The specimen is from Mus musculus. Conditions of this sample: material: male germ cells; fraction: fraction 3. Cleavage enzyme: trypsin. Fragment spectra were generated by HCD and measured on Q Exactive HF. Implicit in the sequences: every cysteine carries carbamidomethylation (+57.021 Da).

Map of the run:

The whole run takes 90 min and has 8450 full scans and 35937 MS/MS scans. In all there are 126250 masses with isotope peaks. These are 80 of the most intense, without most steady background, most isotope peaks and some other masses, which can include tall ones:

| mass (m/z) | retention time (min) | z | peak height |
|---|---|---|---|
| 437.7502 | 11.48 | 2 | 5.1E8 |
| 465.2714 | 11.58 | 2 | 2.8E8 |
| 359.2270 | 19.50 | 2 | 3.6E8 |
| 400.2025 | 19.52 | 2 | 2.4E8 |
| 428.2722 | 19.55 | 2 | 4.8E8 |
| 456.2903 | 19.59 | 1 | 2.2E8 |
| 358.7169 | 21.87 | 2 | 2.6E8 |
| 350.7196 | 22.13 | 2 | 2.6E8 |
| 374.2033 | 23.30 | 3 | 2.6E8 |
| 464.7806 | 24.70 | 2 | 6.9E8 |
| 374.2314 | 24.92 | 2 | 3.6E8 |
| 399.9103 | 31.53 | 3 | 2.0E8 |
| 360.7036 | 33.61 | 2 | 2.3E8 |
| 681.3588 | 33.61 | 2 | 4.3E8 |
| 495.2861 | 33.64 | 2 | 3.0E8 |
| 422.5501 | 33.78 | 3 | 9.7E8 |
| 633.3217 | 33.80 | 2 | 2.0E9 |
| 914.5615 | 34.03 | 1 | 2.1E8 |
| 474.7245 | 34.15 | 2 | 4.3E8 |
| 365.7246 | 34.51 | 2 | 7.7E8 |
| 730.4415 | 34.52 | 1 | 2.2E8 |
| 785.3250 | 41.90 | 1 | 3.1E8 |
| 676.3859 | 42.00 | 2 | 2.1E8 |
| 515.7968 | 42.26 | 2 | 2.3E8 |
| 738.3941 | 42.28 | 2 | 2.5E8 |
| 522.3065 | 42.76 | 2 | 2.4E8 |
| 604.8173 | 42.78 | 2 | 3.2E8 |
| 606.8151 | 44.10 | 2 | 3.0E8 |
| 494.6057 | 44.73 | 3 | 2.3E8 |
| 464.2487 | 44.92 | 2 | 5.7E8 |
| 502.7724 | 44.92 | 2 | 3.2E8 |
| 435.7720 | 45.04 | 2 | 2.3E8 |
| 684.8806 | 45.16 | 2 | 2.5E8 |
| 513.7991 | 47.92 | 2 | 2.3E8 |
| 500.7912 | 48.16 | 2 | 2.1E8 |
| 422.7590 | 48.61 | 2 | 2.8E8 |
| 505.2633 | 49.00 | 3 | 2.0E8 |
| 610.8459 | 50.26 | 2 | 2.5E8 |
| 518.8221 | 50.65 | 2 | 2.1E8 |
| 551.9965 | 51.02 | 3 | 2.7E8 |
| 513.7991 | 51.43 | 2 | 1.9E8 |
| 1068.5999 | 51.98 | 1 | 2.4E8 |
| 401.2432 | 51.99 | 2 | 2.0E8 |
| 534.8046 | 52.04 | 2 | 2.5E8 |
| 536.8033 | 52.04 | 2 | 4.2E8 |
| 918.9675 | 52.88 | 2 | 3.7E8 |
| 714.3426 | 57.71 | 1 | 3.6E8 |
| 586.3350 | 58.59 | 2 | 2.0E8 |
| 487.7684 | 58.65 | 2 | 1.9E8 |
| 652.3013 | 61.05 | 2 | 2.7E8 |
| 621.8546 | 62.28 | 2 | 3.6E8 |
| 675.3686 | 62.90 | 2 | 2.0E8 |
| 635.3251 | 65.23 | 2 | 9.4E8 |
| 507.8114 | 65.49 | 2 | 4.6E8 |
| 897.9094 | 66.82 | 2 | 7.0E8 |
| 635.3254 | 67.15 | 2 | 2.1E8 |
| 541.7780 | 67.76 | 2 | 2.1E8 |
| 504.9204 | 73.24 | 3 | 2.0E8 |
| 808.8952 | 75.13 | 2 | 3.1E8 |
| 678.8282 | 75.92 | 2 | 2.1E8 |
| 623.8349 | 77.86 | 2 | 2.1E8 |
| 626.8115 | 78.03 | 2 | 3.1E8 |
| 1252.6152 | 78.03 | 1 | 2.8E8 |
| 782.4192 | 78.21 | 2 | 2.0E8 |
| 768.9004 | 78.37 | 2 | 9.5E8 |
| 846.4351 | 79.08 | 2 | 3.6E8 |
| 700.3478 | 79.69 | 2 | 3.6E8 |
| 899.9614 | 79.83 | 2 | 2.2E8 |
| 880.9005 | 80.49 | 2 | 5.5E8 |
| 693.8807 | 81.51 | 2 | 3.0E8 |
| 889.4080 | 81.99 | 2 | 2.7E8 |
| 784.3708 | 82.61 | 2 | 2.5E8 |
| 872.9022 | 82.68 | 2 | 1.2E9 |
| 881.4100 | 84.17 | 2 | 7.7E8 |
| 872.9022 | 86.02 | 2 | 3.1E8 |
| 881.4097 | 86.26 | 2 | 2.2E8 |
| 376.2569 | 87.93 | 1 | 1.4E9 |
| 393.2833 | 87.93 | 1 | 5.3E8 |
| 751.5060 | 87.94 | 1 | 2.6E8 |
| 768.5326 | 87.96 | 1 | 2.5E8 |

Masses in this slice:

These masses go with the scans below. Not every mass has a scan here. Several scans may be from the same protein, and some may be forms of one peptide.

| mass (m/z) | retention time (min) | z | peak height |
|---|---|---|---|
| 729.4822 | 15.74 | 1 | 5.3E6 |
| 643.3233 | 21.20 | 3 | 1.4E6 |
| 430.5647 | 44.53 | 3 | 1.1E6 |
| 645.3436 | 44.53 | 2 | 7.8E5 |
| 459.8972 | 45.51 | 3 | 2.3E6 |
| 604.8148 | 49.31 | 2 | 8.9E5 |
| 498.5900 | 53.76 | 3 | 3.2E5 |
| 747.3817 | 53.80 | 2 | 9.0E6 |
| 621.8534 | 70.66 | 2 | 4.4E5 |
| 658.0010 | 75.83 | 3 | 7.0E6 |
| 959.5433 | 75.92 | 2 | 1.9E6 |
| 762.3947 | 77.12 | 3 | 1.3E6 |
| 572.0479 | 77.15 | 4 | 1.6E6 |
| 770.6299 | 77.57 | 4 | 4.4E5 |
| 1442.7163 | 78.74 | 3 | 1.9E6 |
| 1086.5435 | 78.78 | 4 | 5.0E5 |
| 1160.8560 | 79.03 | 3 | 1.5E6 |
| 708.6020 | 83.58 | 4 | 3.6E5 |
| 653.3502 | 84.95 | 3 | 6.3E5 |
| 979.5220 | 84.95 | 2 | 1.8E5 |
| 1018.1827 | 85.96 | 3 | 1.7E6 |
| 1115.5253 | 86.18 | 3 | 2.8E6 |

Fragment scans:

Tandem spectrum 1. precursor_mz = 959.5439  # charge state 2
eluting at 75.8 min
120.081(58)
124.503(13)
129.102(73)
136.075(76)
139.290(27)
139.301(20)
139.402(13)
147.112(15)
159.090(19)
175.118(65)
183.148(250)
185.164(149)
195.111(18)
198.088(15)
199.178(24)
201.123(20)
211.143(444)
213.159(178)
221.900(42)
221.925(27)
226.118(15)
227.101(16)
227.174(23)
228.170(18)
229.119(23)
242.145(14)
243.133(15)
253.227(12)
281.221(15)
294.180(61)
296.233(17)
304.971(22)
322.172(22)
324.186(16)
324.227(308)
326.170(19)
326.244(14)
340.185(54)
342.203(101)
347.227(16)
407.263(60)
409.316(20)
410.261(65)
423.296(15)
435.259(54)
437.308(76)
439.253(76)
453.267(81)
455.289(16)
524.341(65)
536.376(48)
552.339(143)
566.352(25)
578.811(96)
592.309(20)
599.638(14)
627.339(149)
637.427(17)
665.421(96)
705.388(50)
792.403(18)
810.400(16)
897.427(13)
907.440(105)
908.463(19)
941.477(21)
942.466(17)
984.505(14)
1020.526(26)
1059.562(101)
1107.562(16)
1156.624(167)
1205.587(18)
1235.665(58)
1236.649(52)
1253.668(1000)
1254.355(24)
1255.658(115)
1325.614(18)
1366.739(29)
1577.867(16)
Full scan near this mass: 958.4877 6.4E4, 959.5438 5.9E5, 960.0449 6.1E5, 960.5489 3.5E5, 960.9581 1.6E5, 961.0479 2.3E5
Top candidate: IVEPLLPPPATQISDLSK
Assignment confidence: high, 99%
What each peak is:
129.102 → y1-H2O
147.112 → y1
183.148 → int(PL-CO)
185.164 → a2
195.111 → int(PP)
199.178 → int(LL-CO)
201.123 → int(IS)
211.143 → int(PL)
213.159 → b2
227.101 → int(EP)
227.174 → int(LL)
229.119 → int(VE)
322.172 → int(EPL-H2O)
324.227 → int(PLL)
326.170 → int(VEP)
340.185 → int(EPL)
342.203 → b3
347.227 → y3
439.253 → b4
453.267 → int(EPLL)
524.341 → a5
552.339 → b5
578.811 → y11++
592.309 → int(PPPATQ)
627.339 → y12++
637.427 → a6
665.421 → b6
1059.562 → y10
1156.624 → y11
1235.665 → y12-H2O
1236.649 → y12-NH3
1253.668 → y12
1366.739 → y13

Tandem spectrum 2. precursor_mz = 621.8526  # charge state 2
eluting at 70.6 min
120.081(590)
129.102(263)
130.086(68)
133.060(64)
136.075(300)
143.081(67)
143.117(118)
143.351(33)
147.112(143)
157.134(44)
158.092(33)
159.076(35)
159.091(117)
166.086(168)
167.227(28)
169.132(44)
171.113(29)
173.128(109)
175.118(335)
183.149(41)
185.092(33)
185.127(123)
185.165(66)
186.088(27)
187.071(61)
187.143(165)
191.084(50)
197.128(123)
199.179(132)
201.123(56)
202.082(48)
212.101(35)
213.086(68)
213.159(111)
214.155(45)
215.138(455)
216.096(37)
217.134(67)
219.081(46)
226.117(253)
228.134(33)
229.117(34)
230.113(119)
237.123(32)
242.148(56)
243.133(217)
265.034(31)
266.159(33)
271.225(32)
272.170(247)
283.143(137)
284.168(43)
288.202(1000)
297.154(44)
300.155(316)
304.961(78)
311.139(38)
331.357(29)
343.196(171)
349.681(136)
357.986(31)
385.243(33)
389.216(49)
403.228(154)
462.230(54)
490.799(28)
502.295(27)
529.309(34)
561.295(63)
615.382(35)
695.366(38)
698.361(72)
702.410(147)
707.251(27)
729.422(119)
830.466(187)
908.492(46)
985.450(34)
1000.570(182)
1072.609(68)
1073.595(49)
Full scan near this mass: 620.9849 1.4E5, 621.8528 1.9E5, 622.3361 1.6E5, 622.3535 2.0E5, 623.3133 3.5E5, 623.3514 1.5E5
Top candidate: IEGLQSLVN[+0.9840]LR
Assignment confidence: high, 99%
What each peak is:
158.092 → y1-NH3
175.118 → y1
215.138 → a2
243.133 → b2
288.202 → y2
300.155 → b3
343.196 → y6-NH3++
403.228 → y3
502.295 → y4
615.382 → y5
702.410 → y6
830.466 → y7
1000.570 → y9

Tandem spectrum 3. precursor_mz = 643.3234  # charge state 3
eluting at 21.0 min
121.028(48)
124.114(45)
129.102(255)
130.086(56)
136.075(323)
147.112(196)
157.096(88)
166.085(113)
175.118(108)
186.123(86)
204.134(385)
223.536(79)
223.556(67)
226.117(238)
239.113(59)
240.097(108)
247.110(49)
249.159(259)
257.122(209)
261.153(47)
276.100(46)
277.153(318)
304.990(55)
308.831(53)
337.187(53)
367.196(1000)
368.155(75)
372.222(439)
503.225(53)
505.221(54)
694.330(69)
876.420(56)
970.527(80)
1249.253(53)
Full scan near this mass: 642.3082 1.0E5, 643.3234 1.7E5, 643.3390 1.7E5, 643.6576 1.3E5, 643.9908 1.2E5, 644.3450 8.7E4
Top candidate: unidentified

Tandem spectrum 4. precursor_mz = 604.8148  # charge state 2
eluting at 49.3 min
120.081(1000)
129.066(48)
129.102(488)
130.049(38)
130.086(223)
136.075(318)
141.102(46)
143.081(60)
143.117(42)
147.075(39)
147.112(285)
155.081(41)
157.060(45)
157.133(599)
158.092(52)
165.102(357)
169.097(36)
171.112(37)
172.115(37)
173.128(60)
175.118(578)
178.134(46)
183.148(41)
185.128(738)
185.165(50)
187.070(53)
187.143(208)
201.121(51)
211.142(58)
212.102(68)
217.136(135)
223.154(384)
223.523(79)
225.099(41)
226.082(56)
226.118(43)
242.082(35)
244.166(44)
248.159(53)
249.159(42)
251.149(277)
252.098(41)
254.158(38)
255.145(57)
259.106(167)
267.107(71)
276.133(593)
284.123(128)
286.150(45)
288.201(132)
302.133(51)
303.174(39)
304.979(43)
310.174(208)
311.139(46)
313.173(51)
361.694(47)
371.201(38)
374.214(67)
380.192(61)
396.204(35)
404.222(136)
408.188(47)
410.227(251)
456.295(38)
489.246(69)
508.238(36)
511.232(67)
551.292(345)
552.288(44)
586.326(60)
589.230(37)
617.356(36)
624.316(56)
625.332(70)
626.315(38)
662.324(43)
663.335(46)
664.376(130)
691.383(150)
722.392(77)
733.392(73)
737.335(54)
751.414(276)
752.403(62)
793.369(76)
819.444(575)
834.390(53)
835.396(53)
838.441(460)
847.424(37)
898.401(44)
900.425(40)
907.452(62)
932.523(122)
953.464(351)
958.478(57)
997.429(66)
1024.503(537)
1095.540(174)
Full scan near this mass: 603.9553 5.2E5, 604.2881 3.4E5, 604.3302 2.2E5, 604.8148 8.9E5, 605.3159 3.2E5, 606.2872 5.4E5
Top candidate: LAAN[+0.9840]SSLFTQR
Assignment confidence: high, 99%
What each peak is:
120.081 → immonium F
157.133 → a2
158.092 → y1-NH3
175.118 → y1
185.128 → b2
286.150 → y2-NH3
303.174 → y2
404.222 → y3
551.292 → y4
664.376 → y5
733.392 → y6-H2O
751.414 → y6
838.441 → y7
953.464 → y8
1024.503 → y9
1095.540 → y10

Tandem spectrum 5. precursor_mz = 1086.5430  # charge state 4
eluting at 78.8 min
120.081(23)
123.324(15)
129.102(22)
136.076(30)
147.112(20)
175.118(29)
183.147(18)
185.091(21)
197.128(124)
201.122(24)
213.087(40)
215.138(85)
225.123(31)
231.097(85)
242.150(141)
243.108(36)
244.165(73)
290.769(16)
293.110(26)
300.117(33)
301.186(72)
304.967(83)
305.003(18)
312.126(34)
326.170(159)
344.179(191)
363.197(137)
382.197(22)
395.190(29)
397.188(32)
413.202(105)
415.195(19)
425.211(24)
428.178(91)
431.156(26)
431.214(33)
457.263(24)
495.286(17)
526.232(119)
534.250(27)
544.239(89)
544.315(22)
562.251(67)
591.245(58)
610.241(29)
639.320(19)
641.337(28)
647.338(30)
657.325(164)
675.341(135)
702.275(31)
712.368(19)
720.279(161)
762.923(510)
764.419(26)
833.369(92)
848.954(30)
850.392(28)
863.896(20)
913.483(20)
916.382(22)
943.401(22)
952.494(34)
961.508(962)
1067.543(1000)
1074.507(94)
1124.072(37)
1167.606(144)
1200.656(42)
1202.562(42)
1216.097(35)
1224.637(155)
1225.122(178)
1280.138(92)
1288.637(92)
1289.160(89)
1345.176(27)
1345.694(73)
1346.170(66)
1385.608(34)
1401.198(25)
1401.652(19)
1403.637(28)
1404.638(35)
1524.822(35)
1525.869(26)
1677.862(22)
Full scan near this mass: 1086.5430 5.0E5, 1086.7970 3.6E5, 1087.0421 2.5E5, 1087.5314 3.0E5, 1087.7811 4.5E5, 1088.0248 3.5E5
Top candidate: ITELSM[+15.9949]PSDQYELQLQNSIPDPQGDPARPVAILTQDTSR isolated at M+3
Assignment confidence: low, 45%
Alternatives: ITELSMP[+15.9949]SDQYELQLQNSIPDPQGDPARPVAILTQDTSR isolated at M+3, very low, 35%; ITELSM[+15.9949]PSDQYELQLQN[+0.9840]SIPDPQGDPARPVAILTQDTSR isolated at M+2, very low, 10%; none of these, very low, 10%
What each peak is, assuming the first:
136.076 → immonium Y
175.118 → y1
185.091 → int(PS)
197.128 → b2-H2O
201.122 → int(LS)
213.087 → int(PD)
215.138 → b2
231.097 → int(TE)
242.150 → int(LQ)
243.108 → int(QN)
293.110 → int(YE)
300.117 → int(PSD)
326.170 → b3-H2O
344.179 → b3
363.197 → y3
413.202 → int(SIPD)
428.178 → int(PSDQ)
431.214 → int(TELS)
457.263 → b4
534.250 → int(QYEL)
610.241 → int(PDPQGD)
641.337 → y18+++
720.279 → int(PSDQYE)
762.923 → y14++
848.954 → y16++
952.494 → y18-H2O++
961.508 → y18++
1067.543 → y20++
1124.072 → y21++
1167.606 → y22++
1200.656 → y11
1216.097 → y23-NH3++
1224.637 → y23++
1280.138 → y24-NH3++
1288.637 → y24++
1345.176 → y25++
1524.822 → y14

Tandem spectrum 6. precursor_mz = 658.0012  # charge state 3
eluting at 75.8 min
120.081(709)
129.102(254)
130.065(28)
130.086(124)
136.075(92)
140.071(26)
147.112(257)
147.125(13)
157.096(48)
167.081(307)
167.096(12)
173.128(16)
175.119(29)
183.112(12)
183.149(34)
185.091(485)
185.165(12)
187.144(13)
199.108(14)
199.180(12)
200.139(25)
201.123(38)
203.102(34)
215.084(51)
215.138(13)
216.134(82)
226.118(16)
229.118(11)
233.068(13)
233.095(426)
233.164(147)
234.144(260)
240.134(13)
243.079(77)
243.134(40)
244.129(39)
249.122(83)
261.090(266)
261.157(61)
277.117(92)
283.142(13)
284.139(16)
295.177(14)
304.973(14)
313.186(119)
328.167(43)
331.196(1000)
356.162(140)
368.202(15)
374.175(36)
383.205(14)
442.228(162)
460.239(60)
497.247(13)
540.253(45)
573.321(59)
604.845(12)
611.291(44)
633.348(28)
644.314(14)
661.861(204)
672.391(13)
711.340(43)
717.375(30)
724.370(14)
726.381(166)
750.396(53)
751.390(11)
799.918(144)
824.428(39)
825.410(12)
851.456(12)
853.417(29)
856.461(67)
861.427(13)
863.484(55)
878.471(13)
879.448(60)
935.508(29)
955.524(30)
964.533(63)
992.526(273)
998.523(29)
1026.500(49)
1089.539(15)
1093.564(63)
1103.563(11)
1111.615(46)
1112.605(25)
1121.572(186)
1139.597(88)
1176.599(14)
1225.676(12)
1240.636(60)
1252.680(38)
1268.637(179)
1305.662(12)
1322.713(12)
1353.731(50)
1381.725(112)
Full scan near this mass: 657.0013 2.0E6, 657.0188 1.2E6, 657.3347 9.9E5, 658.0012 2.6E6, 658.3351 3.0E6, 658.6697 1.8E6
Top candidate: EMLFEGGPRPWVLEPSK
Assignment confidence: high, 99%
What each peak is:
120.081 → immonium F
129.102 → y1-H2O
130.086 → y1-NH3
147.112 → y1
157.096 → y3-H2O++
167.081 → int(PS-H2O)
185.091 → int(PS)
215.138 → int(LE-CO)
216.134 → y2-H2O
233.095 → a2
233.164 → int(LF-CO)
234.144 → y2
243.079 → b2-H2O
243.134 → int(LE)
249.122 → int(FE-CO)
261.090 → b2
261.157 → int(LF)
277.117 → int(FE)
284.139 → int(PW)
313.186 → y3-H2O
331.196 → y3
356.162 → b3-H2O
368.202 → int(GGPR)
374.175 → b3
383.205 → int(PWV)
442.228 → y4-H2O
460.239 → y4
573.321 → y5
604.845 → y10++
633.348 → y11++
661.861 → y12++
672.391 → y6
717.375 → y13-H2O++
726.381 → y13++
799.918 → y14++
856.461 → y15++
861.427 → b15-NH3++
955.524 → y8
1111.615 → y9
1322.713 → y12

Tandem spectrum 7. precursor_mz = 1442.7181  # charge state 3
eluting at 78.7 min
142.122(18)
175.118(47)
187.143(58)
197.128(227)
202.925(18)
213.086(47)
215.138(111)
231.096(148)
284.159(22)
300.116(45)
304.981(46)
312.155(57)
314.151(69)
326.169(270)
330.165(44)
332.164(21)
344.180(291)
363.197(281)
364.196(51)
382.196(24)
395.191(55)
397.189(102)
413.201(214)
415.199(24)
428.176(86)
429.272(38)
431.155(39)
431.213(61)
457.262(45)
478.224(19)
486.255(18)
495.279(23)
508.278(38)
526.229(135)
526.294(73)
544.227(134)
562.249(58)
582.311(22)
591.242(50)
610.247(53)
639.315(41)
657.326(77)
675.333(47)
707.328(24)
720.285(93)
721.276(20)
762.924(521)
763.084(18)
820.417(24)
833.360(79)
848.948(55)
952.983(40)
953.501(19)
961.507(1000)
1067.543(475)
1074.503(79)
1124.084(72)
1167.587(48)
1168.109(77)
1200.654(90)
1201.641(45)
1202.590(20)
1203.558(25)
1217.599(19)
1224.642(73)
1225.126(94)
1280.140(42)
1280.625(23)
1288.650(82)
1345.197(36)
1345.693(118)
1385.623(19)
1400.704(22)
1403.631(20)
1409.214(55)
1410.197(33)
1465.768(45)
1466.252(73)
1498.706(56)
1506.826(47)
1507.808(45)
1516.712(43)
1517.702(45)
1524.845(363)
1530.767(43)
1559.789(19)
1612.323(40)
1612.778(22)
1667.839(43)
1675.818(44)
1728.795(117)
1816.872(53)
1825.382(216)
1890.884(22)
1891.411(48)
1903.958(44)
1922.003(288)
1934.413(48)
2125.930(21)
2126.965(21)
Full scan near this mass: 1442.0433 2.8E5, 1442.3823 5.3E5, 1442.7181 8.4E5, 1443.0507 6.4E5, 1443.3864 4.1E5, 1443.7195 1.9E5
Top candidate: ITELSMPSDQYELQLQNSIPDPQGDPARPVAILTQDTSR isolated at M+2
Assignment confidence: high, 98%
What each peak is:
175.118 → y1
187.143 → a2
197.128 → b2-H2O
213.086 → int(PD)
215.138 → b2
231.096 → int(TE)
300.116 → int(PSD)
312.155 → int(ELS-H2O)
314.151 → int(LSM-H2O)
326.169 → b3-H2O
330.165 → int(ELS)
332.164 → int(LSM)
344.180 → b3
363.197 → y3
413.201 → int(SIPD)
428.176 → int(PSDQ)
431.155 → int(MPSD)
431.213 → int(TELS)
457.262 → b4
478.224 → y4
610.247 → int(PDPQGD)
657.326 → b6-H2O
675.333 → b6
707.328 → y6
720.285 → int(PSDQYE)
762.924 → y14++
820.417 → y7
848.948 → y16++
952.983 → y18-NH3++
961.507 → y18++
1067.543 → y20++
1124.084 → y21++
1167.587 → y22++
1200.654 → y11
1280.140 → y24-NH3++
1288.650 → y24++
1345.197 → y25++
1345.693 → y25++ isotope
1400.704 → y26-NH3++
1409.214 → y26++
1465.768 → y27++
1506.826 → y14-H2O
1507.808 → y14-NH3
1524.845 → y14
1816.872 → y33-NH3++
1825.382 → y33++
1922.003 → y18
1934.413 → y35++

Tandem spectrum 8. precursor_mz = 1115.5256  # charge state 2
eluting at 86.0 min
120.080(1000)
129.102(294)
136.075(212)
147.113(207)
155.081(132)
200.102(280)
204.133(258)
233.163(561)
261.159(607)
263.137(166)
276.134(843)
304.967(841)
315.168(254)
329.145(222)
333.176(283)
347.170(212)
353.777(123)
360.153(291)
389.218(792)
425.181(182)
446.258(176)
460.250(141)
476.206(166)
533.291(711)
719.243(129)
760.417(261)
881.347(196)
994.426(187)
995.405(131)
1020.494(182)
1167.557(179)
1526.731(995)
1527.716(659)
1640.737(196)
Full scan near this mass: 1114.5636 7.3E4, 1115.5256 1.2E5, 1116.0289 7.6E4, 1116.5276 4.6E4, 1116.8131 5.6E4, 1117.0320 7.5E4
Top candidate: IFQAENPFDFMENISLEGK isolated at M+1
Assignment confidence: high, 99%
What each peak is:
120.080 → immonium F
129.102 → y1-H2O
147.113 → y1
200.102 → int(QA)
204.133 → y2
233.163 → a2
261.159 → b2
276.134 → int(FQ)
315.168 → y3-H2O
329.145 → int(QAE)
333.176 → y3
347.170 → int(FQA)
360.153 → int(PFD)
389.218 → b3
446.258 → y4
460.250 → b4
533.291 → y5
760.417 → y7
1020.494 → y9
1167.557 → y10
1526.731 → y13
1640.737 → y14

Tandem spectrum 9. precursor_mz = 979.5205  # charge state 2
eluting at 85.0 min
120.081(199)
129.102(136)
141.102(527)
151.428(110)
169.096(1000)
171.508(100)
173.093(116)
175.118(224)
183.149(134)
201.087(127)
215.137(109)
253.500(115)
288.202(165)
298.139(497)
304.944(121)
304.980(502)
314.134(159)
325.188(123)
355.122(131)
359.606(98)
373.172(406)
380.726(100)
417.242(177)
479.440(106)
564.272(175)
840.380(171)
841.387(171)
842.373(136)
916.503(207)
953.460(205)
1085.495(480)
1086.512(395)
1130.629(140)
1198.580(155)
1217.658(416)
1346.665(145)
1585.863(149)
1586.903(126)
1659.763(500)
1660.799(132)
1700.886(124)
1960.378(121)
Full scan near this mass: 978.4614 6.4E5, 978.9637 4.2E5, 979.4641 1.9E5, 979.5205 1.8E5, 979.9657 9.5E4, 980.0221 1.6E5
Top candidate: KEN[+0.9840]GPTLSTISALLDELR
Assignment confidence: fairly high, 90%
What each peak is:
175.118 → y1
288.202 → y2
373.172 → b3
417.242 → y3
916.503 → y8
1130.629 → y10
1217.658 → y11
1585.863 → y15
1700.886 → y16

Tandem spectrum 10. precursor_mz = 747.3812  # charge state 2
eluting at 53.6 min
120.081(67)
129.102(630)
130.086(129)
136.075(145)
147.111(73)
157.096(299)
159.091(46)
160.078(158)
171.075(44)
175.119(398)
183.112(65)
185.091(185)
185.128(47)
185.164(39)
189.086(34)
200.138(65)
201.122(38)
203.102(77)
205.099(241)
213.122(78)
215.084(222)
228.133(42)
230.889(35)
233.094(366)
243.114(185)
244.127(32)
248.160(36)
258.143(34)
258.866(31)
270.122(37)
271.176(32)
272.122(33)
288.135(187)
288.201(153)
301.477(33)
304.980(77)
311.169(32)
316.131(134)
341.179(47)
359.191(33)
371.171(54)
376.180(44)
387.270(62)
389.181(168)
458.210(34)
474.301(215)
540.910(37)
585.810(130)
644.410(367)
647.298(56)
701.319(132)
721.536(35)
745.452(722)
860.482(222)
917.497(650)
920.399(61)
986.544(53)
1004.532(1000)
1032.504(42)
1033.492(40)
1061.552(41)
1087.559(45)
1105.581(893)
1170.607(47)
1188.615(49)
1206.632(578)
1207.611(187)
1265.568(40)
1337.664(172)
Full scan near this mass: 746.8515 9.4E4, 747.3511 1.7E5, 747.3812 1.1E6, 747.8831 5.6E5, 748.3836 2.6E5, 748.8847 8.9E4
Top candidate: GVMTTSGDTGLSVIR
Assignment confidence: high, 99%
What each peak is:
129.102 → a2
157.096 → b2
171.075 → int(TS-H2O)
175.119 → y1
183.112 → int(LS-H2O)
185.091 → int(TT-H2O)
189.086 → int(TS)
201.122 → int(LS)
203.102 → int(TT)
205.099 → int(MT-CO)
215.084 → int(MT-H2O)
233.094 → int(MT)
258.143 → int(GLS)
270.122 → b3-H2O
271.176 → y2-NH3
288.135 → b3
288.201 → y2
359.191 → int(TGLS)
371.171 → b4-H2O
387.270 → y3
389.181 → b4
474.301 → y4
644.410 → y6
745.452 → y7
860.482 → y8
917.497 → y9
1004.532 → y10
1087.559 → y11-H2O
1105.581 → y11
1188.615 → y12-H2O
1206.632 → y12
1337.664 → y13

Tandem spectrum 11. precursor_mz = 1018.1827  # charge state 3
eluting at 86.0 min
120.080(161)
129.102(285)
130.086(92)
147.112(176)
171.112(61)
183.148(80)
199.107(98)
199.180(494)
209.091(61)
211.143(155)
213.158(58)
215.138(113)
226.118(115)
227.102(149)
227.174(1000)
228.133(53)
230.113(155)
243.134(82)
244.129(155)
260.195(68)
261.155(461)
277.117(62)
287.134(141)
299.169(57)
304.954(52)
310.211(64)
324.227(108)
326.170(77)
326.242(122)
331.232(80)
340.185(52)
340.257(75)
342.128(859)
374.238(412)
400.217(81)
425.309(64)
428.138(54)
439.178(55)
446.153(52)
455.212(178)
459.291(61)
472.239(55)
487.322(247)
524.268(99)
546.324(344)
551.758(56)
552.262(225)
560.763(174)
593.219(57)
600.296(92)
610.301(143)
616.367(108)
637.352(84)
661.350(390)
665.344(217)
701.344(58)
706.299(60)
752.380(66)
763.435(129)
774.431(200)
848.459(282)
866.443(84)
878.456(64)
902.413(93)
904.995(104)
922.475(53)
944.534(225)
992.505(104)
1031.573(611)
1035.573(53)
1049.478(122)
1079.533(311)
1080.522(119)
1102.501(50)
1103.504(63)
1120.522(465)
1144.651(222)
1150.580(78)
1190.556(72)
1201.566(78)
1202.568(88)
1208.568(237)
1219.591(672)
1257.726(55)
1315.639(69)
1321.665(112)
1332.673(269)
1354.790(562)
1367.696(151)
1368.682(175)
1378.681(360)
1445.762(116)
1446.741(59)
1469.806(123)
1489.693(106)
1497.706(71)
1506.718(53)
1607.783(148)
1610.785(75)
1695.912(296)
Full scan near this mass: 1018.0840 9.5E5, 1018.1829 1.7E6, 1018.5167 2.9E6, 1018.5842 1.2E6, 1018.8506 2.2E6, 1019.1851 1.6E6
Top candidate: KDDLQTNSFAVLLTQGLESNDFEILNK
Assignment confidence: high, 99%
What each peak is:
120.080 → immonium F
129.102 → y1-H2O
130.086 → y1-NH3
147.112 → y1
171.112 → int(AV)
199.180 → int(LL-CO)
213.158 → int(VL)
215.138 → int(LT)
226.118 → b2-H2O
227.102 → b2-NH3
227.174 → int(LL)
228.133 → int(LN)
230.113 → int(QT)
243.134 → int(LE)
244.129 → b2
261.155 → y2
277.117 → int(FE)
287.134 → int(TQG)
299.169 → int(QGL)
326.242 → int(VLL)
342.128 → b3-NH3
374.238 → y3
400.217 → int(LTQG)
446.153 → int(ESND)
455.212 → b4-NH3
472.239 → b4
487.322 → y4
551.758 → b10-H2O++
560.763 → b10++
600.296 → b5
610.301 → b11++
616.367 → y5
701.344 → b6
763.435 → y6
866.443 → b16++
878.456 → y7
902.413 → b8
992.505 → y8
1049.478 → b9
1079.533 → y9
1102.501 → b10-H2O
1103.504 → b10-NH3
1120.522 → b10
1190.556 → y10-H2O
1201.566 → b11-H2O
1202.568 → b11-NH3
1208.568 → y10
1219.591 → b11
1315.639 → b12-NH3
1321.665 → y11
1332.673 → b12
1378.681 → y12
1445.762 → b13
1489.693 → y13-NH3
1607.783 → y14

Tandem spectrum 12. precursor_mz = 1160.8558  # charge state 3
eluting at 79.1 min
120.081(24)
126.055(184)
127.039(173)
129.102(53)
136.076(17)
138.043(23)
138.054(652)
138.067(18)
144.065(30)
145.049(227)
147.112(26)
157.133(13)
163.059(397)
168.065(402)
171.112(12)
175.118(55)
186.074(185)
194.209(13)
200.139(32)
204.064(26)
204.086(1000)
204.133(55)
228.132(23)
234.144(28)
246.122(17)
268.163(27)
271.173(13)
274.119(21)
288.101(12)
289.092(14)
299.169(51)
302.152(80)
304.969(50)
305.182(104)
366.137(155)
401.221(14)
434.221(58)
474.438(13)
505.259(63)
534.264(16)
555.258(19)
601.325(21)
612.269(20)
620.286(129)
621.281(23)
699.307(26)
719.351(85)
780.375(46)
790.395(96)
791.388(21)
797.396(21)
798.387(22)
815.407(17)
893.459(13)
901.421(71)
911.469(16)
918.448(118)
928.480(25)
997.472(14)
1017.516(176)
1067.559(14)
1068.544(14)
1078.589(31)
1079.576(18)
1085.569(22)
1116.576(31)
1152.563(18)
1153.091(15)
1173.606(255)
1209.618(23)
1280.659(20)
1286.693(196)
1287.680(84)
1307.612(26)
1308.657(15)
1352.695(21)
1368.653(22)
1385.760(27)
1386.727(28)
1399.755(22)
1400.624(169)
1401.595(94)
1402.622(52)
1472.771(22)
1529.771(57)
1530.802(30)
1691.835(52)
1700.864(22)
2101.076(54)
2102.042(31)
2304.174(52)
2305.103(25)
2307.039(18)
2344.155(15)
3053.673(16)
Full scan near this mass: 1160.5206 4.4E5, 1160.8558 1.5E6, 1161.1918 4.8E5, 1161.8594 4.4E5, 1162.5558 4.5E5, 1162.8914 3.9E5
Top candidate: GLMVGN[+1378.4757]GSVLGVVQAVDAETGK isolated at M+1
Assignment confidence: fairly high, 90%
What each peak is:
129.102 → y1-H2O
138.054 → ox HexNAc fragment
144.065 → ox HexNAc fragment
147.112 → y1
168.065 → ox HexNAc-2H2O
171.112 → b2
186.074 → ox HexNAc-H2O
200.139 → int(VQ-CO)
204.086 → ox HexNAc
204.133 → y2
228.132 → int(VQ)
299.169 → int(VQA)
302.152 → b3
305.182 → y3
366.137 → ox HexHexNAc
401.221 → b4
434.221 → y4
505.259 → y5
555.258 → b6-NH3
612.269 → b7-NH3
620.286 → y6
699.307 → b8-NH3
719.351 → y7
790.395 → y8
797.396 → b9-H2O
798.387 → b9-NH3
815.407 → b9
901.421 → y9-NH3
911.469 → b10-NH3
918.448 → y9
928.480 → b10
1017.516 → y10
1067.559 → b12-NH3
1116.576 → y11
1173.606 → y12
1286.693 → y13
1385.760 → y14
1472.771 → y15
1700.864 → y18
2101.076 → Y0
2304.174 → Y1

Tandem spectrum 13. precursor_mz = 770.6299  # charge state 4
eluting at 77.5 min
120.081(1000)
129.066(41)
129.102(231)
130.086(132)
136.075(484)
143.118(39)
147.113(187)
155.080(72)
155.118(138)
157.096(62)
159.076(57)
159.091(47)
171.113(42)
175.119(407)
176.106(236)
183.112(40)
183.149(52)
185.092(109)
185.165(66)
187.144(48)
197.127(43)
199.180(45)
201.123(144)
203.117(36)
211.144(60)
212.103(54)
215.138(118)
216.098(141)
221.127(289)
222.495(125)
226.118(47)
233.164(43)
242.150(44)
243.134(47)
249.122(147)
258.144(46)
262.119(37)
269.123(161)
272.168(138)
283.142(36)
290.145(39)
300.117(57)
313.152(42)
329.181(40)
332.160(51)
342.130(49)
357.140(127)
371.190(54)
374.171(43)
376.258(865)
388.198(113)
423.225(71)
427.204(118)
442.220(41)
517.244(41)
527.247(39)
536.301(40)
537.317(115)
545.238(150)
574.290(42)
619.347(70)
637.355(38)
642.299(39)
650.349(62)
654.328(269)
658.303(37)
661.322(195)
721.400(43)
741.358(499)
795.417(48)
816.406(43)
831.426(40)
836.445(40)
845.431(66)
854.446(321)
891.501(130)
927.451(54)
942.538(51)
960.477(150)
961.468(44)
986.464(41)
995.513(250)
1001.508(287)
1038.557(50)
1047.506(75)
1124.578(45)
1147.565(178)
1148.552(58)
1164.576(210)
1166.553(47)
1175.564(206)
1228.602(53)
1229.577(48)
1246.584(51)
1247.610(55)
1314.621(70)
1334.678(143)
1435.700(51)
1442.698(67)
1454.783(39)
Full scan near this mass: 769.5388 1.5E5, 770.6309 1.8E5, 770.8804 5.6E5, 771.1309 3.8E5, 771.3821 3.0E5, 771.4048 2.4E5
Top candidate: FTTIRPN[+0.9840]ESQPSDGITGLYFLSGAVHDR
Assignment confidence: fairly high, 95%
What each peak is:
120.081 → immonium F
129.066 → int(GA)
136.075 → immonium Y
143.118 → int(GI-CO)
157.096 → int(PS-CO)
159.076 → int(TG)
171.113 → int(GI)
175.119 → y1
183.112 → int(LS-H2O)
185.092 → int(PS)
187.144 → int(TI-CO)
197.127 → int(TI-H2O)
201.123 → int(LS)
215.138 → int(TI)
216.098 → int(SQ)
221.127 → a2
226.118 → int(QP)
249.122 → b2
258.144 → int(LSG)
290.145 → y2
300.117 → int(PSD)
313.152 → int(SQP)
329.181 → int(GITG)
332.160 → b3-H2O
342.130 → int(PN[+0.9840]E)
357.140 → int(PSDG)
371.190 → y7++
427.204 → y3
574.290 → y16+++
619.347 → b5
654.328 → y6
741.358 → y7
831.426 → b7
836.445 → y8-H2O
854.446 → y8
960.477 → b8
1001.508 → y9
1047.506 → b9
1147.565 → y10-NH3
1164.576 → y10
1175.564 → b10
1334.678 → y12

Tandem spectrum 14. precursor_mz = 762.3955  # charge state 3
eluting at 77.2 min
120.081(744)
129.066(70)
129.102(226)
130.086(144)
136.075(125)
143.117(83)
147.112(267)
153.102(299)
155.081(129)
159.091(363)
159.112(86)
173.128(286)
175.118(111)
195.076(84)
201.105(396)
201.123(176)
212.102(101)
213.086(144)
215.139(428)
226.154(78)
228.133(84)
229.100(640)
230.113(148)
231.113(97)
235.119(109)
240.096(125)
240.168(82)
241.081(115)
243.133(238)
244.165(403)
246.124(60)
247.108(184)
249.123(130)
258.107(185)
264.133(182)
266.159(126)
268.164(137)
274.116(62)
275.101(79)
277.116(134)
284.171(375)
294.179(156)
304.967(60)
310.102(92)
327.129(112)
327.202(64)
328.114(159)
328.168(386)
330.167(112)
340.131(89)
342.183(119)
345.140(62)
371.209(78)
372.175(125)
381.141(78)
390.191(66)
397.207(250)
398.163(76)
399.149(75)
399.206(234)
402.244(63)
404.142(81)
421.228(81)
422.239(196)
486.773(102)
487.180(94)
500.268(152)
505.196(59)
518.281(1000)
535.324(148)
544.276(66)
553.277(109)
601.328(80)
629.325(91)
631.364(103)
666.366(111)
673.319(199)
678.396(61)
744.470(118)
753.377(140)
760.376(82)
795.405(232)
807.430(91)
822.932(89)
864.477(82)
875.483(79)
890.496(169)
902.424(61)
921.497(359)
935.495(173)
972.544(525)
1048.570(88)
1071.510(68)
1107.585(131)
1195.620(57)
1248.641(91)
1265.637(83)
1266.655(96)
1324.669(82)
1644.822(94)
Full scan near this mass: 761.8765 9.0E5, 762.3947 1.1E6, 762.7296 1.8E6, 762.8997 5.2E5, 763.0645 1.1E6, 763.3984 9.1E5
Top candidate: IEPMVAPGIEFEPMLIPHHK
Assignment confidence: high, 99%
What each peak is:
120.081 → immonium F
129.102 → y1-H2O
130.086 → y1-NH3
147.112 → y1
215.139 → a2
243.133 → b2
266.159 → y2-H2O
268.164 → int(VAP)
284.171 → y2
328.168 → int(PMV)
342.183 → int(PML)
372.175 → int(PHH)
397.207 → int(PGIE)
399.206 → int(PMVA)
421.228 → y3
486.773 → y8++
500.268 → y4-H2O
518.281 → y4
544.276 → int(PGIEF)
553.277 → int(PMVAPG)
631.364 → y5
673.319 → int(PGIEFE)
795.405 → b8
822.932 → y14++
875.483 → y7
972.544 → y8
1248.641 → y10
Probably mixed in: TVEFLQEYIINR [z=2] - y1 175.118, b2 201.123, b3 330.167, y3 402.244, y5 678.396, y6 807.430, y7 935.495, y8 1048.570

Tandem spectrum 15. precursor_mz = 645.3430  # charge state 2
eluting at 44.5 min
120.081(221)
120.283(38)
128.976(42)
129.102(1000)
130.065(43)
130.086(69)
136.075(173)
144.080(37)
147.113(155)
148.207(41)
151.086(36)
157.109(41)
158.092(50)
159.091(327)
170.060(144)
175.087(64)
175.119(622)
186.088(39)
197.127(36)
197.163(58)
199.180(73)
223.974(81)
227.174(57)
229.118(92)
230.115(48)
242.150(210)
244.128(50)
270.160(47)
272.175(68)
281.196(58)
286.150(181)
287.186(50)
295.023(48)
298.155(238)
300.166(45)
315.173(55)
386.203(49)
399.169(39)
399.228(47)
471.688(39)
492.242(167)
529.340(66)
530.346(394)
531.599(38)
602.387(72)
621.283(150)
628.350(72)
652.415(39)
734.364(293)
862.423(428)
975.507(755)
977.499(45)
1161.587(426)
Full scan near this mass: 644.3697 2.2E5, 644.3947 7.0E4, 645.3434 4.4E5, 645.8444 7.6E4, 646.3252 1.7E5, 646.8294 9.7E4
Top candidate: KWLQLETSER
Assignment confidence: high, 99%
What each peak is:
157.109 → y1-H2O
158.092 → y1-NH3
159.091 → immonium W
175.119 → y1
242.150 → int(LQ)
286.150 → y2-H2O
287.186 → a2
298.155 → b2-NH3
492.242 → y4
621.283 → y5
734.364 → y6
862.423 → y7
975.507 → y8
1161.587 → y9

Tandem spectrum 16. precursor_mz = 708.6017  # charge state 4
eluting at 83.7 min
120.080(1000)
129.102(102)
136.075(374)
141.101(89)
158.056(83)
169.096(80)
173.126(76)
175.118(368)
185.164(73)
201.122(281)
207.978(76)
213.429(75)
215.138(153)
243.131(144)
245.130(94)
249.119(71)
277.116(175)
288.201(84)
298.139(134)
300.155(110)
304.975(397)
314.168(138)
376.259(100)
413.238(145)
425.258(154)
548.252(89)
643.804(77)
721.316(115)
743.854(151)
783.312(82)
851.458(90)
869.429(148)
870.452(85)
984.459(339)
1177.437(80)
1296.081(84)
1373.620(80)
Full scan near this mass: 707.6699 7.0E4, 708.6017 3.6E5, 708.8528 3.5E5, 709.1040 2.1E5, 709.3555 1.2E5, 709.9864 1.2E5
Top candidate: IEAVLPAEFFEVLSSSQN[+0.9840]GSYHHIR
Assignment confidence: fairly high, 90%
What each peak is:
120.080 → immonium F
136.075 → immonium Y
141.101 → int(PA-CO)
169.096 → int(PA)
173.126 → int(LS-CO)
175.118 → y1
201.122 → int(LS)
215.138 → a2
243.131 → b2
277.116 → int(EF)
288.201 → y2
298.139 → int(PAE)
300.155 → int(EAV)
314.168 → b3
413.238 → b4
425.258 → y3
548.252 → y9-NH3++
643.804 → y11++
721.316 → int(PAEFFE)
743.854 → y13++
869.429 → y7
984.459 → y8
1373.620 → y12

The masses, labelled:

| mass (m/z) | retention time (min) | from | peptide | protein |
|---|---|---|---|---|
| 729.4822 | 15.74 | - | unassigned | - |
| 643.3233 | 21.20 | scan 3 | unassigned | - |
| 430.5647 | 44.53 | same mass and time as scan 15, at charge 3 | KWLQLETSER | Jarid2 |
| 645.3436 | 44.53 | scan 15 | KWLQLETSER | Jarid2 |
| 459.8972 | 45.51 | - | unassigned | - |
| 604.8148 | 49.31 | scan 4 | LAAN[+0.9840]SSLFTQR | Cit |
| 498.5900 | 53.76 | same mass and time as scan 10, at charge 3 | GVMTTSGDTGLSVIR | Nup210 |
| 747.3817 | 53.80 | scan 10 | GVMTTSGDTGLSVIR | Nup210 |
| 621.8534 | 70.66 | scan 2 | IEGLQSLVN[+0.9840]LR | Ppp1r7 |
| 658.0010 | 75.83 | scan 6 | EMLFEGGPRPWVLEPSK | Nup210 |
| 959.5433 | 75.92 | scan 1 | IVEPLLPPPATQISDLSK | Jarid2 |
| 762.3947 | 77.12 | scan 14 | IEPMVAPGIEFEPMLIPHHK | Ddhd2 |
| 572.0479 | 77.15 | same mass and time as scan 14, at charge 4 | IEPMVAPGIEFEPMLIPHHK | Ddhd2 |
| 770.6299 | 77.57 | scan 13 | FTTIRPN[+0.9840]ESQPSDGITGLYFLSGAVHDR | Wdr43 |
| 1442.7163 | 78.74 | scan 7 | ITELSMPSDQYELQLQNSIPDPQGDPARPVAILTQDTSR isolated at M+2 | Nup210 |
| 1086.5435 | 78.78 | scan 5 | ITELSM[+15.9949]PSDQYELQLQNSIPDPQGDPARPVAILTQDTSR isolated at M+3 (modification uncertain) | Nup210 |
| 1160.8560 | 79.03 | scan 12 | GLMVGN[+1378.4757]GSVLGVVQAVDAETGK isolated at M+1 | Nup210 |
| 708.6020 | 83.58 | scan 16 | IEAVLPAEFFEVLSSSQN[+0.9840]GSYHHIR | Nup210 |
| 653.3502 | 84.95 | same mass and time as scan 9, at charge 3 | KEN[+0.9840]GPTLSTISALLDELR | Jarid2 |
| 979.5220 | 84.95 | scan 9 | KEN[+0.9840]GPTLSTISALLDELR | Jarid2 |
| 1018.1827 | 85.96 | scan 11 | KDDLQTNSFAVLLTQGLESNDFEILNK | Wdr43 |
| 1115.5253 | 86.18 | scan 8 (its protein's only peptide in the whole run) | IFQAENPFDFMENISLEGK isolated at M+1 | Rrm2b (rests on one peptide) |

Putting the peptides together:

- Scans 1, 9 and 15: 3 peptides of Protein Jumonji (Jarid2, Q62315). These scans cover residues 132-149, 1070-1087 and 1126-1135 of its 1234 residues.
- Scans 5, 6, 7, 10, 12 and 16: 5 peptides of Nuclear pore membrane glycoprotein 210 (Nup210, Q9QY81). These scans cover residues 271-309, 388-412, 501-515, 661-677 and 1130-1151 of its 1886 residues.
- Scans 11 and 13: 2 peptides of WD repeat-containing protein 43 (Wdr43, Q6ZQL4). These scans cover residues 216-243 and 452-478 of its 677 residues.